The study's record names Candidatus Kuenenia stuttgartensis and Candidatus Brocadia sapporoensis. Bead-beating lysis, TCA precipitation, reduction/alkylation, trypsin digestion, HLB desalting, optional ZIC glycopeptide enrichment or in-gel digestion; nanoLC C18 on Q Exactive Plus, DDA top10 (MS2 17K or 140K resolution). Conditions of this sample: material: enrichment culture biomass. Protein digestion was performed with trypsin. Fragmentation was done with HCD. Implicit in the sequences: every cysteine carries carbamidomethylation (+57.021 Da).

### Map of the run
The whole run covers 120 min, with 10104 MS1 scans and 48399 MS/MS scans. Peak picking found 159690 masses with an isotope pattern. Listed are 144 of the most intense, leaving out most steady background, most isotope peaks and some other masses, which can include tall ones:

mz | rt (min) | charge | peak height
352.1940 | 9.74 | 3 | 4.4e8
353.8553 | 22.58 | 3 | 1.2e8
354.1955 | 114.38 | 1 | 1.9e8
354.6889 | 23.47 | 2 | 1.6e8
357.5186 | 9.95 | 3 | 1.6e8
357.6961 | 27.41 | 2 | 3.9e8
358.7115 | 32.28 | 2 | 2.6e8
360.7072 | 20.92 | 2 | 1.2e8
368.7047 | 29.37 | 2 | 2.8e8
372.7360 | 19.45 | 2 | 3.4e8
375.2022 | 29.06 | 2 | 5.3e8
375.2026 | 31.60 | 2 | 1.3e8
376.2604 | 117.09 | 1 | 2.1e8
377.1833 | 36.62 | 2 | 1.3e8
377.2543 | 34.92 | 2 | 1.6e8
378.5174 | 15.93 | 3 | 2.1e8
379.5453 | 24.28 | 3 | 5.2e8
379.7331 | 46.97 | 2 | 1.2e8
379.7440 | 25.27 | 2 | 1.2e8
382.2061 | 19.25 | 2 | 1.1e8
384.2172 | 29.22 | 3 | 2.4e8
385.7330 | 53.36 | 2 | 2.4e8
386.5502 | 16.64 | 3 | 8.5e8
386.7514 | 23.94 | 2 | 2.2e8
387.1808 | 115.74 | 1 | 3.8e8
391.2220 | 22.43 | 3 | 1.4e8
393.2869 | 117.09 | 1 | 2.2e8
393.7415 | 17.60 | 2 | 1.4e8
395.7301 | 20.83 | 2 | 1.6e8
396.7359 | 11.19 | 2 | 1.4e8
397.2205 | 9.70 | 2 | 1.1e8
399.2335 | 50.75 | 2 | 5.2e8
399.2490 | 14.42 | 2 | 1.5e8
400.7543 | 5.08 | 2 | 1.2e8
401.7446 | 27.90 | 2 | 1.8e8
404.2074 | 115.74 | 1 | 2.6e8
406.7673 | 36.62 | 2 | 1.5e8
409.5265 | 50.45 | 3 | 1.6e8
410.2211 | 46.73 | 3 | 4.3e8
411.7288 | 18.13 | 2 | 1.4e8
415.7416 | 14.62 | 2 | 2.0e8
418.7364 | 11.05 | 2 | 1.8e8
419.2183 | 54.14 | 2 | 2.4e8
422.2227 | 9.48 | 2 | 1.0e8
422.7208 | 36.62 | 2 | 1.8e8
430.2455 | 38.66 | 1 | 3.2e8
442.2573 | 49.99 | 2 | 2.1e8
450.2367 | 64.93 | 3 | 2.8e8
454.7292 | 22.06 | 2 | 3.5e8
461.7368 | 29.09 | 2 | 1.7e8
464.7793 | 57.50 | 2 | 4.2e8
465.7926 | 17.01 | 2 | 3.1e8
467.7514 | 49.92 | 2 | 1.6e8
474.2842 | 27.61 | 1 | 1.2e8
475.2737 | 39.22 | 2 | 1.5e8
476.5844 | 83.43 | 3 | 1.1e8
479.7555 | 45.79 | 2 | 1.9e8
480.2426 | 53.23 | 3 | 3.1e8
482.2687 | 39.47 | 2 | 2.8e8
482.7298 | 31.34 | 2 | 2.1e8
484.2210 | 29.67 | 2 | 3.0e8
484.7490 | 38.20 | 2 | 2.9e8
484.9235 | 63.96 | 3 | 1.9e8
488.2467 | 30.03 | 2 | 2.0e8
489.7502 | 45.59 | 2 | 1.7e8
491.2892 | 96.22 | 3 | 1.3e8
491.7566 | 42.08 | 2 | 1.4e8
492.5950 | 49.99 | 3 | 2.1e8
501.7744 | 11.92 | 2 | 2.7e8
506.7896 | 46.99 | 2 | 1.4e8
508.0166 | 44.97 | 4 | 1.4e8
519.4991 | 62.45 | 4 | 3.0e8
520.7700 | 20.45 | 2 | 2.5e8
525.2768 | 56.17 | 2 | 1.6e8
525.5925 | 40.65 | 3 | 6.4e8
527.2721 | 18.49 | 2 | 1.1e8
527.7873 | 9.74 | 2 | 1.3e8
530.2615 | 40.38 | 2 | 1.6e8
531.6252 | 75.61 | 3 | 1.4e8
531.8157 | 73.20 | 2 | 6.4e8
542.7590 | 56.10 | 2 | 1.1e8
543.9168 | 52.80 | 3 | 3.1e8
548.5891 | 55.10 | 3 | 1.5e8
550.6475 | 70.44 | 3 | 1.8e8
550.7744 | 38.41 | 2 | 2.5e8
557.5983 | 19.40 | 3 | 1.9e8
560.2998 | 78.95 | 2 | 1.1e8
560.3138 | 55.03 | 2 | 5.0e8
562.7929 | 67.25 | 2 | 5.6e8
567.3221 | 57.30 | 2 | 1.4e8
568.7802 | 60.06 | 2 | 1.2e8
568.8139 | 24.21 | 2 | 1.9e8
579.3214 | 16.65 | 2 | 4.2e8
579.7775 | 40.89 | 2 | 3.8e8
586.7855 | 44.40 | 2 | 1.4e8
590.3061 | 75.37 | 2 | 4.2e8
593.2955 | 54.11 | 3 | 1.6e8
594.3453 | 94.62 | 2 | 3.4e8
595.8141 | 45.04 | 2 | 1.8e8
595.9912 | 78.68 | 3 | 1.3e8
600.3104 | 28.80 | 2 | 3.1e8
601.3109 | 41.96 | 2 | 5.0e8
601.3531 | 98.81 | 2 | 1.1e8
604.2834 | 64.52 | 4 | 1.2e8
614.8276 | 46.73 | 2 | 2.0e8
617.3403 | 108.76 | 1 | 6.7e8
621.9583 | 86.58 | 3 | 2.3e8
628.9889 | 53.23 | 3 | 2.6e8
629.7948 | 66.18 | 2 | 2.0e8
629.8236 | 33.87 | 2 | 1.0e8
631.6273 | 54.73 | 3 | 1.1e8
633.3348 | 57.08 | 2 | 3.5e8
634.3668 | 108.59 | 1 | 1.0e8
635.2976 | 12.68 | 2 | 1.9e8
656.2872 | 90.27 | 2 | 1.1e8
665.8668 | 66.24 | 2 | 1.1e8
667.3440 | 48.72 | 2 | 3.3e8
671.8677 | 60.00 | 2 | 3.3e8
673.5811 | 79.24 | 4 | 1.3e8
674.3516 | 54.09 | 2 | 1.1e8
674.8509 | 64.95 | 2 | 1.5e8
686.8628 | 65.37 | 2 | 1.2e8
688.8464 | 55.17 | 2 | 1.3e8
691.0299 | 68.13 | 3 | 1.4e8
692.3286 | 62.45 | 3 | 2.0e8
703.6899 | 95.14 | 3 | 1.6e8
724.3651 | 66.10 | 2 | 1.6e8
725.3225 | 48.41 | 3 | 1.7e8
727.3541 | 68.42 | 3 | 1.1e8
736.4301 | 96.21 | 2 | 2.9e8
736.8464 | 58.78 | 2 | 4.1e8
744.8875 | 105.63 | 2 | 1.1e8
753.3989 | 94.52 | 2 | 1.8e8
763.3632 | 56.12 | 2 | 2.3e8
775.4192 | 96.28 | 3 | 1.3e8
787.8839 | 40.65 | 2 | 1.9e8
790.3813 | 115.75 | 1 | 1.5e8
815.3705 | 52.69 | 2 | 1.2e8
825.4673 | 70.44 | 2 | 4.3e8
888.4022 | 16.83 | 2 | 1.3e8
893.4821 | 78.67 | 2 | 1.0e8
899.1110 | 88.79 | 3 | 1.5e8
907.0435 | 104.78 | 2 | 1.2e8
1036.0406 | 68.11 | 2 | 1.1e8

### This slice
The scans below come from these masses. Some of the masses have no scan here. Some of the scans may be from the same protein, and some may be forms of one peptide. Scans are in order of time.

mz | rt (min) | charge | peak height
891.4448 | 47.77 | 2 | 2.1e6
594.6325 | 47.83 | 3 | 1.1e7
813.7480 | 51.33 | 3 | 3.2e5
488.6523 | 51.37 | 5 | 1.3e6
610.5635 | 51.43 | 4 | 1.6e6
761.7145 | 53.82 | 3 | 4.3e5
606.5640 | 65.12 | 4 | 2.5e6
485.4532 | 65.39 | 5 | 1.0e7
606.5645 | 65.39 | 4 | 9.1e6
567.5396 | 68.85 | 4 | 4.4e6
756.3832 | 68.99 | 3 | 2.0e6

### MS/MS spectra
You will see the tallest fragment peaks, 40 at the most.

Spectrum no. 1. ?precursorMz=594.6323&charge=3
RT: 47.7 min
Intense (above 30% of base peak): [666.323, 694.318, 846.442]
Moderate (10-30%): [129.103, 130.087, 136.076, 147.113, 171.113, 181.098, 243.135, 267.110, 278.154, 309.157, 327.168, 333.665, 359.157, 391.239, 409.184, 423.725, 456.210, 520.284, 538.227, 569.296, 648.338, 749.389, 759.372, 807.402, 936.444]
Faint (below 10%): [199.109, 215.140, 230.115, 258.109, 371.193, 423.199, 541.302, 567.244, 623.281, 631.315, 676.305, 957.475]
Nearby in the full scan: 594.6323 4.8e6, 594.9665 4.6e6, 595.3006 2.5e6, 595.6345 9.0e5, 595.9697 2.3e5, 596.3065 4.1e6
Rank 1: AAEHEGVIEPTQELMK (secure)
From: Conserved hypothetical (Monoheme) protein (c556, Q1PZD3, Kuenenia stuttgartiensis)
Ion assignments: 147.113 = y1, 278.154 = y2, 391.239 = y3, 520.284 = y4, 648.338 = y5, 749.389 = y6, 846.442 = y7, 423.725 = y7 2+, 409.184 = b4, 538.227 = b5, 694.318 = b7, 807.402 = b8, 936.444 = b9, 129.103 = y1-H2O, 130.087 = y1-NH3, 631.315 = y5-NH3, 957.475 = y8-H2O, 676.305 = b7-H2O, 666.323 = a7, 171.113 = int(PT-CO), 181.098 = int(PT-H2O), 199.109 = int(PT), 215.140 = int(IE-CO), 230.115 = int(TQ), 243.135 = int(IE), 258.109 = int(QE), 267.110 = int(EH), 309.157 = int(PTQ-H2O), 327.168 = int(PTQ), 359.157 = int(TQE), 371.193 = int(QEL), 423.199 = int(HEGV), 456.210 = int(EPTQ), 569.296 = int(PTQEL)

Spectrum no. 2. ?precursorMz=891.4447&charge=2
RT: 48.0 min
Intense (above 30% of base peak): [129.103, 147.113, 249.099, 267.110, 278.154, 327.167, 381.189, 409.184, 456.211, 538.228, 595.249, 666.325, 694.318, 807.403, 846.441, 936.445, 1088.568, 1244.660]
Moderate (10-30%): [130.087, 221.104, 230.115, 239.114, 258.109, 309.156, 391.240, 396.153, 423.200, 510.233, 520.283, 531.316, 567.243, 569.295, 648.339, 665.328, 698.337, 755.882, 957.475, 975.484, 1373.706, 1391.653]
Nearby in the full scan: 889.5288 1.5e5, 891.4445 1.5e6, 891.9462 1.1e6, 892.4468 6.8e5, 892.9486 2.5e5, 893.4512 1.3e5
The same neutral mass as scan 1, in a different charge state and at about the same time. The peaks in common include scan 1's b8, b9, y1, y2, y3, y4, y5 and y7.
Rank 1: AAEHEGVIEPTQELMK (secure)
From: Conserved hypothetical (Monoheme) protein (c556, Q1PZD3, Kuenenia stuttgartiensis)
Ion assignments: 147.113 = y1, 278.154 = y2, 391.240 = y3, 520.283 = y4, 648.339 = y5, 846.441 = y7, 975.484 = y8, 1088.568 = y9, 1244.660 = y11, 1373.706 = y12, 755.882 = y13 2+, 409.184 = b4, 538.228 = b5, 595.249 = b6, 694.318 = b7, 807.403 = b8, 936.445 = b9, 1391.653 = b13, 129.103 = y1-H2O, 130.087 = y1-NH3, 957.475 = y8-H2O, 381.189 = a4, 510.233 = a5, 666.325 = a7, 230.115 = int(TQ), 239.114 = int(EH-CO), 249.099 = int(EH-H2O), 258.109 = int(QE), 267.110 = int(EH), 309.156 = int(PTQ-H2O), 327.167 = int(PTQ), 396.153 = int(EHE), 423.200 = int(HEGV), 456.211 = int(EPTQ), 569.295 = int(PTQEL)

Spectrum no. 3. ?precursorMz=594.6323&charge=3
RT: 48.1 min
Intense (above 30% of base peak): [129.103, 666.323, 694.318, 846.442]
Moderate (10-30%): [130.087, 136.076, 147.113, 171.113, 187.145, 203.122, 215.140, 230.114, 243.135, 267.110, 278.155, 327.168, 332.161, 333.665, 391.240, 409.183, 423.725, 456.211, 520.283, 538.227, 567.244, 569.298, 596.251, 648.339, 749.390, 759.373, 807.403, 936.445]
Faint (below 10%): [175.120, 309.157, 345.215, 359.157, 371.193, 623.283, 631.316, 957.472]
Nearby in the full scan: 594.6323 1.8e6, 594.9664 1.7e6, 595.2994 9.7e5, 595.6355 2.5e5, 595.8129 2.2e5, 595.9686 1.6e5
Same precursor as scan 1 and at about the same time. The peaks in common include scan 1's y1, y2, y3, y4, y5, y6, y7 and y7 2+.
Rank 1: AAEHEGVIEPTQELMK (secure)
From: Conserved hypothetical (Monoheme) protein (c556, Q1PZD3, Kuenenia stuttgartiensis)
Ion assignments: 147.113 = y1, 278.155 = y2, 391.240 = y3, 520.283 = y4, 648.339 = y5, 749.390 = y6, 846.442 = y7, 423.725 = y7 2+, 409.183 = b4, 538.227 = b5, 694.318 = b7, 807.403 = b8, 936.445 = b9, 129.103 = y1-H2O, 130.087 = y1-NH3, 631.316 = y5-NH3, 957.472 = y8-H2O, 666.323 = a7, 215.140 = int(IE-CO), 230.114 = int(TQ), 243.135 = int(IE), 267.110 = int(EH), 309.157 = int(PTQ-H2O), 327.168 = int(PTQ), 359.157 = int(TQE), 371.193 = int(QEL), 456.211 = int(EPTQ), 569.298 = int(PTQEL)

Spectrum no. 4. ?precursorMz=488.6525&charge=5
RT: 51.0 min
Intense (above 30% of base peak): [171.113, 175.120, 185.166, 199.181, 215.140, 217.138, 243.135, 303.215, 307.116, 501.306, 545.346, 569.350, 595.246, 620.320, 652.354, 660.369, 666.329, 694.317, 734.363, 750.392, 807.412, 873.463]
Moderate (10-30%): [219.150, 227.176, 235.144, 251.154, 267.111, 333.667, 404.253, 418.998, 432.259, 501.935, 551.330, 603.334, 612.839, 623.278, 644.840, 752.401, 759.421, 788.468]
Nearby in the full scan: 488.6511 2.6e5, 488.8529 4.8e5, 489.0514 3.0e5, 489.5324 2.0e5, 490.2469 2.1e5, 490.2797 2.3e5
Relative to scan 1, the neutral mass is about 657.35 Da heavier. Recurring here: that scan's b7 and b8. Shifted by that mass, divided by the ion's charge: scan 1's y7 2+ to 752.401 (y12 2+ here).
Rank 1: AAEHEGVIEPTQELM[Oxidation]KDIEKR (secure)
From: Conserved hypothetical (Monoheme) protein (c556, Q1PZD3, Kuenenia stuttgartiensis)
Ion assignments: 175.120 = y1, 303.215 = y2, 432.259 = y3, 545.346 = y4, 660.369 = y5, 788.468 = y6, 752.401 = y12 2+, 501.935 = y12 3+, 873.463 = y14 2+, 595.246 = b6, 694.317 = b7, 807.412 = b8, 644.840 = y10-NH3 2+

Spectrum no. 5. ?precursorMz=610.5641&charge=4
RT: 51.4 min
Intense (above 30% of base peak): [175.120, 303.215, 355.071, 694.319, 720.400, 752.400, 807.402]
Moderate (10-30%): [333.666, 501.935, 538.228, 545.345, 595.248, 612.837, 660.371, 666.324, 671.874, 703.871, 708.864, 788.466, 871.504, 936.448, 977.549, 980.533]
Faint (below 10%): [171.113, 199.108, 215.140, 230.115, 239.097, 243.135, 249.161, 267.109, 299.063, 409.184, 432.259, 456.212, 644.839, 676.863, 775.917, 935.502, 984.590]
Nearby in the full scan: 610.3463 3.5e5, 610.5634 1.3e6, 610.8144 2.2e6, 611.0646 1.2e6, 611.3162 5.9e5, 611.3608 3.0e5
The same neutral mass as scan 4, at another charge and at about the same time. Shared peaks include scan 4's y1, y2, y3, y4, y5, y6, y12 2+ and y12 3+.
Rank 1: AAEHEGVIEPTQELM[Oxidation]KDIEKR (secure)
From: Conserved hypothetical (Monoheme) protein (c556, Q1PZD3, Kuenenia stuttgartiensis)
Ion assignments: 175.120 = y1, 303.215 = y2, 432.259 = y3, 545.345 = y4, 660.371 = y5, 788.466 = y6, 935.502 = y7, 703.871 = y11 2+, 752.400 = y12 2+, 501.935 = y12 3+, 409.184 = b4, 538.228 = b5, 595.248 = b6, 694.319 = b7, 807.402 = b8, 936.448 = b9, 871.504 = y7-CH4SO, 984.590 = y8-CH4SO, 644.839 = y10-NH3 2+, 671.874 = y11-CH4SO 2+, 720.400 = y12-CH4SO 2+, 666.324 = a7, 171.113 = int(PT-CO), 199.108 = int(PT), 215.140 = int(IE-CO), 230.115 = int(TQ), 243.135 = int(IE), 267.109 = int(EH), 456.212 = int(EPTQ)

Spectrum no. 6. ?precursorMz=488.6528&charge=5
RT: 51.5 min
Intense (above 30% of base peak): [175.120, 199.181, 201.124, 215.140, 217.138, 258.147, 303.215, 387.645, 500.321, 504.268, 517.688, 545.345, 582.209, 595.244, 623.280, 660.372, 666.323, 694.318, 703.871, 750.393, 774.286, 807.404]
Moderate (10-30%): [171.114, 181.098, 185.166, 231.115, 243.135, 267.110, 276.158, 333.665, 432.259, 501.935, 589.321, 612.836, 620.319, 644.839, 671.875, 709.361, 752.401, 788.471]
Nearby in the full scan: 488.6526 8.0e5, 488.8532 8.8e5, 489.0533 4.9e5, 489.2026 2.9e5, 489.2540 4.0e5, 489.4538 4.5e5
Same neutral mass as scan 5, in a different charge state and at about the same time. Recurring here: scan 5's y2, y3, y4, y5, y6, y11 2+, y12 2+ and y12 3+.
Rank 1: AAEHEGVIEPTQELM[Oxidation]KDIEKR (secure)
From: Conserved hypothetical (Monoheme) protein (c556, Q1PZD3, Kuenenia stuttgartiensis)
Ion assignments: 175.120 = y1, 303.215 = y2, 432.259 = y3, 545.345 = y4, 660.372 = y5, 788.471 = y6, 589.321 = y9 2+, 703.871 = y11 2+, 752.401 = y12 2+, 501.935 = y12 3+, 595.244 = b6, 694.318 = b7, 807.404 = b8, 644.839 = y10-NH3 2+, 671.875 = y11-CH4SO 2+, 666.323 = a7, 215.140 = int(IE-CO), 243.135 = int(IE), 258.147 = int(EK), 267.110 = int(EH)

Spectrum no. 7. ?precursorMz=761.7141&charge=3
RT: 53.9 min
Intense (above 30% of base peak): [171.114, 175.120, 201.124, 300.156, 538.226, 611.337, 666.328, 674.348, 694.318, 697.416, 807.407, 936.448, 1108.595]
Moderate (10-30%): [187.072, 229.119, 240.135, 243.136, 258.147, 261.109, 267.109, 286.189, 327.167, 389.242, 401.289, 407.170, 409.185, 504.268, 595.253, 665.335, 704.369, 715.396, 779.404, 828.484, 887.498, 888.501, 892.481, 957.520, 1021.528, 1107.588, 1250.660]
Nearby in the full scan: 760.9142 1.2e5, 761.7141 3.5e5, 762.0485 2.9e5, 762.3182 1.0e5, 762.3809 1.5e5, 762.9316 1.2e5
Against scan 4, the neutral mass is about 156.11 Da lighter. Recurring here: that scan's b6, b7 and b8. Moved by the same mass, divided by the ion's charge: scan 4's y4 to 389.242 (y3 here), y5 to 504.268 (y4 here), y12 2+ to 674.348 (y11 2+ here).
Rank 1: AAEHEGVIEPTQELM[Oxidation]KDIEK (secure)
From: Conserved hypothetical (Monoheme) protein (c556, Q1PZD3, Kuenenia stuttgartiensis)
Ion assignments: 389.242 = y3, 504.268 = y4, 779.404 = y6, 892.481 = y7, 1021.528 = y8, 674.348 = y11 2+, 409.185 = b4, 538.226 = b5, 595.253 = b6, 694.318 = b7, 807.407 = b8, 936.448 = b9, 258.147 = y2-H2O, 828.484 = y7-CH4SO, 665.335 = y11-H2O 2+, 666.328 = a7, 327.167 = int(PTQ)
Likely co-fragmented peptide: LGELGYNKEDIIR [z=2] - 171.114 = b2, 175.120 = y1, 300.156 = b3, 401.289 = y3, 887.498 = y7, 1107.588 = y9

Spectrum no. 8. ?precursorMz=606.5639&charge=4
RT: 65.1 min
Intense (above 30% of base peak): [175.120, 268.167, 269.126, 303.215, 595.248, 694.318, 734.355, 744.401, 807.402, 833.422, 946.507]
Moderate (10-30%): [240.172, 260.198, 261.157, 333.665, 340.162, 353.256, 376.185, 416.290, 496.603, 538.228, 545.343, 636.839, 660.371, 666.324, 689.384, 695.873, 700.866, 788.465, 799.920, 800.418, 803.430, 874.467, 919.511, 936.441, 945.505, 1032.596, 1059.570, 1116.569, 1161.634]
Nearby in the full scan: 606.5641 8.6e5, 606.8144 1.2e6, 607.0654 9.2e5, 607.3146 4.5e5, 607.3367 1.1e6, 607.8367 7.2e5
Compared with scan 4, the neutral mass is about 16.00 Da lighter. The peaks in common include that scan's b6, b7, b8, y1, y2, y4, y5 and y6. Moved by the same mass, divided by the ion's charge: that scan's y12 2+ to 744.401, y12 3+ to 496.603.
Rank 1: AAEHEGVIEPTQELMKDIEKR (secure)
From: Conserved hypothetical (Monoheme) protein (c556, Q1PZD3, Kuenenia stuttgartiensis)
Ion assignments: 175.120 = y1, 303.215 = y2, 545.343 = y4, 660.371 = y5, 788.465 = y6, 919.511 = y7, 1032.596 = y8, 1161.634 = y9, 695.873 = y11 2+, 744.401 = y12 2+, 496.603 = y12 3+, 538.228 = b5, 595.248 = b6, 694.318 = b7, 807.402 = b8, 936.441 = b9, 636.839 = y10-NH3 2+, 799.920 = y13-H2O 2+, 666.324 = a7, 800.418 = y13-H2O 2+ 13C

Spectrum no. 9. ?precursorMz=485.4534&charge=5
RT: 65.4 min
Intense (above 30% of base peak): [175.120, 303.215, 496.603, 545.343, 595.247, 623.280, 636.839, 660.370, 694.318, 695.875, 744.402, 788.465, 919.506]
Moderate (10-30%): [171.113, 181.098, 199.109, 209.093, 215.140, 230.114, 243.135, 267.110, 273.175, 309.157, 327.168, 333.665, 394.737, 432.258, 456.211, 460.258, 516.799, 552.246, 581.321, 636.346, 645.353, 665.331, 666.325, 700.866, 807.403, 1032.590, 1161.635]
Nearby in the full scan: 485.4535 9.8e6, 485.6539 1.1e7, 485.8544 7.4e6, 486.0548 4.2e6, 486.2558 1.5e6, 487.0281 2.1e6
The same neutral mass as scan 8, at another charge and at about the same time. Shared peaks include that scan's y5, y6, y7, y8, y9, y11 2+, y12 2+ and y12 3+.
Rank 1: AAEHEGVIEPTQELMKDIEKR (secure)
From: Conserved hypothetical (Monoheme) protein (c556, Q1PZD3, Kuenenia stuttgartiensis)
Ion assignments: 175.120 = y1, 303.215 = y2, 432.258 = y3, 545.343 = y4, 273.175 = y4 2+, 660.370 = y5, 788.465 = y6, 394.737 = y6 2+, 919.506 = y7, 460.258 = y7 2+, 1032.590 = y8, 516.799 = y8 2+, 1161.635 = y9, 581.321 = y9 2+, 645.353 = y10 2+, 695.875 = y11 2+, 744.402 = y12 2+, 496.603 = y12 3+, 595.247 = b6, 694.318 = b7, 807.403 = b8, 636.346 = y10-H2O 2+, 636.839 = y10-NH3 2+, 666.325 = a7, 171.113 = int(PT-CO), 181.098 = int(PT-H2O), 199.109 = int(PT), 215.140 = int(IE-CO), 230.114 = int(TQ), 243.135 = int(IE), 267.110 = int(EH), 309.157 = int(PTQ-H2O), 327.168 = int(PTQ), 456.211 = int(EPTQ)

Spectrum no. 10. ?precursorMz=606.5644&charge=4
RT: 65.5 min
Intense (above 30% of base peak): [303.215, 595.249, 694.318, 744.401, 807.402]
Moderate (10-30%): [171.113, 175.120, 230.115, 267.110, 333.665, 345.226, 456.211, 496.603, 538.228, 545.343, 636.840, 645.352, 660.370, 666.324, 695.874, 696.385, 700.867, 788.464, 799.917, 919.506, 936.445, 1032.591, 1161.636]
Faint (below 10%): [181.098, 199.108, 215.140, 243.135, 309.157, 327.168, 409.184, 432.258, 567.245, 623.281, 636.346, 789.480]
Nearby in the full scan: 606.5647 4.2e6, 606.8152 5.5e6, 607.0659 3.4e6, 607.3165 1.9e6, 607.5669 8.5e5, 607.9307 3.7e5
The same precursor as scan 8 and at about the same time. Recurring here: that scan's y5, y6, y7, y8, y9, y11 2+, y12 2+ and y12 3+.
Rank 1: AAEHEGVIEPTQELMKDIEKR (secure)
From: Conserved hypothetical (Monoheme) protein (c556, Q1PZD3, Kuenenia stuttgartiensis)
Ion assignments: 175.120 = y1, 303.215 = y2, 432.258 = y3, 545.343 = y4, 660.370 = y5, 788.464 = y6, 919.506 = y7, 1032.591 = y8, 1161.636 = y9, 645.352 = y10 2+, 695.874 = y11 2+, 744.401 = y12 2+, 496.603 = y12 3+, 409.184 = b4, 538.228 = b5, 595.249 = b6, 694.318 = b7, 807.402 = b8, 936.445 = b9, 636.346 = y10-H2O 2+, 636.840 = y10-NH3 2+, 799.917 = y13-H2O 2+, 666.324 = a7, 171.113 = int(PT-CO), 181.098 = int(PT-H2O), 199.108 = int(PT), 215.140 = int(IE-CO), 230.115 = int(TQ), 243.135 = int(IE), 267.110 = int(EH), 309.157 = int(PTQ-H2O), 327.168 = int(PTQ), 456.211 = int(EPTQ)

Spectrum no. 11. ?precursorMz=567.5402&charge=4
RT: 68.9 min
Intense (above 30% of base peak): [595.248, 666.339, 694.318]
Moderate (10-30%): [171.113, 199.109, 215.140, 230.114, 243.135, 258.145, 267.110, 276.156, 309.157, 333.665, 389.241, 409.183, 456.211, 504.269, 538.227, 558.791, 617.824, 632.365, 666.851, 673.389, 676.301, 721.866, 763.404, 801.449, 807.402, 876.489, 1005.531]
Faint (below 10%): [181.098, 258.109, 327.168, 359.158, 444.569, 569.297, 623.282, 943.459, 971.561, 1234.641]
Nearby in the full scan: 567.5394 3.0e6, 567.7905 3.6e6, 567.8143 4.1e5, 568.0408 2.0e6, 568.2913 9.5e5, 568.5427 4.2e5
Relative to scan 7, this peptide measures about 15.99 Da lighter. The peaks in common include that scan's b4, b5, b6, b7, b8, y3 and y4. Shifted by that mass: that scan's y6 to 763.404, y7 to 876.489, y8 to 1005.531.
Rank 1: AAEHEGVIEPTQELMKDIEK (secure)
From: Conserved hypothetical (Monoheme) protein (c556, Q1PZD3, Kuenenia stuttgartiensis)
Ion assignments: 276.156 = y2, 389.241 = y3, 504.269 = y4, 632.365 = y5, 763.404 = y6, 876.489 = y7, 1005.531 = y8, 1234.641 = y10, 617.824 = y10 2+, 444.569 = y11 3+, 409.183 = b4, 538.227 = b5, 595.248 = b6, 694.318 = b7, 807.402 = b8, 258.145 = y2-H2O, 558.791 = y9-NH3 2+, 721.866 = y12-H2O 2+, 676.301 = b7-H2O, 171.113 = int(PT-CO), 181.098 = int(PT-H2O), 199.109 = int(PT), 215.140 = int(IE-CO), 230.114 = int(TQ), 243.135 = int(IE), 258.109 = int(QE), 267.110 = int(EH), 309.157 = int(PTQ-H2O), 327.168 = int(PTQ), 359.158 = int(TQE), 456.211 = int(EPTQ), 569.297 = int(PTQEL)

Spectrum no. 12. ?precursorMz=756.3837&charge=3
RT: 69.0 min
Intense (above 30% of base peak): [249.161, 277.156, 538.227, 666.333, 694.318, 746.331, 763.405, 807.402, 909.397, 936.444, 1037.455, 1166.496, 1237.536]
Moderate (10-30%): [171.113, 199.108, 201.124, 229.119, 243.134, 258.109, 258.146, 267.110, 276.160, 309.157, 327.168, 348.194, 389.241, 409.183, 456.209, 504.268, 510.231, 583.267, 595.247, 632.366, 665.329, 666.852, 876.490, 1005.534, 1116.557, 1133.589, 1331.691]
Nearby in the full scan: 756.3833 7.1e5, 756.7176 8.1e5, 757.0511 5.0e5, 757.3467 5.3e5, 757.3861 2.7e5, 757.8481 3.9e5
Same neutral mass as scan 11, at another charge and at about the same time. Recurring here: scan 11's b8, y2, y3, y4, y5, y6, y7 and y8.
Rank 1: AAEHEGVIEPTQELMKDIEK (secure)
From: Conserved hypothetical (Monoheme) protein (c556, Q1PZD3, Kuenenia stuttgartiensis)
Ion assignments: 276.160 = y2, 389.241 = y3, 504.268 = y4, 632.366 = y5, 763.405 = y6, 876.490 = y7, 1005.534 = y8, 1133.589 = y9, 1331.691 = y11, 409.183 = b4, 538.227 = b5, 595.247 = b6, 694.318 = b7, 807.402 = b8, 936.444 = b9, 258.146 = y2-H2O, 1116.557 = y9-NH3, 510.231 = a5, 171.113 = int(PT-CO), 199.108 = int(PT), 201.124 = int(DI-CO), 229.119 = int(DI), 243.134 = int(IE), 258.109 = int(QE), 267.110 = int(EH), 309.157 = int(PTQ-H2O), 327.168 = int(PTQ), 456.209 = int(EPTQ)

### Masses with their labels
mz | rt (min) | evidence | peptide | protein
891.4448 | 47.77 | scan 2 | AAEHEGVIEPTQELMK | c556
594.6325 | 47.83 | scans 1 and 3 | AAEHEGVIEPTQELMK | c556
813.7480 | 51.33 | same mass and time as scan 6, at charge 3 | AAEHEGVIEPTQELM[Oxidation]KDIEKR | c556
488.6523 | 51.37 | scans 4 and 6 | AAEHEGVIEPTQELM[Oxidation]KDIEKR | c556
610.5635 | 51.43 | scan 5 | AAEHEGVIEPTQELM[Oxidation]KDIEKR | c556
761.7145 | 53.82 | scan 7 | AAEHEGVIEPTQELM[Oxidation]KDIEK | c556
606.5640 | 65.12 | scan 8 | AAEHEGVIEPTQELMKDIEKR | c556
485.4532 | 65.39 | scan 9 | AAEHEGVIEPTQELMKDIEKR | c556
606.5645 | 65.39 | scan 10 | AAEHEGVIEPTQELMKDIEKR | c556
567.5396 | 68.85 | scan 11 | AAEHEGVIEPTQELMKDIEK | c556
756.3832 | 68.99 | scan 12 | AAEHEGVIEPTQELMKDIEK | c556

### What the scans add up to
- Scans 1, 2, 3, 4, 5, 6, 7, 8, 9, 10, 11 and 12: 3 peptides of Conserved hypothetical (Monoheme) protein (c556, Q1PZD3, Kuenenia stuttgartiensis). These scans cover residues 37-57 of its 182 residues.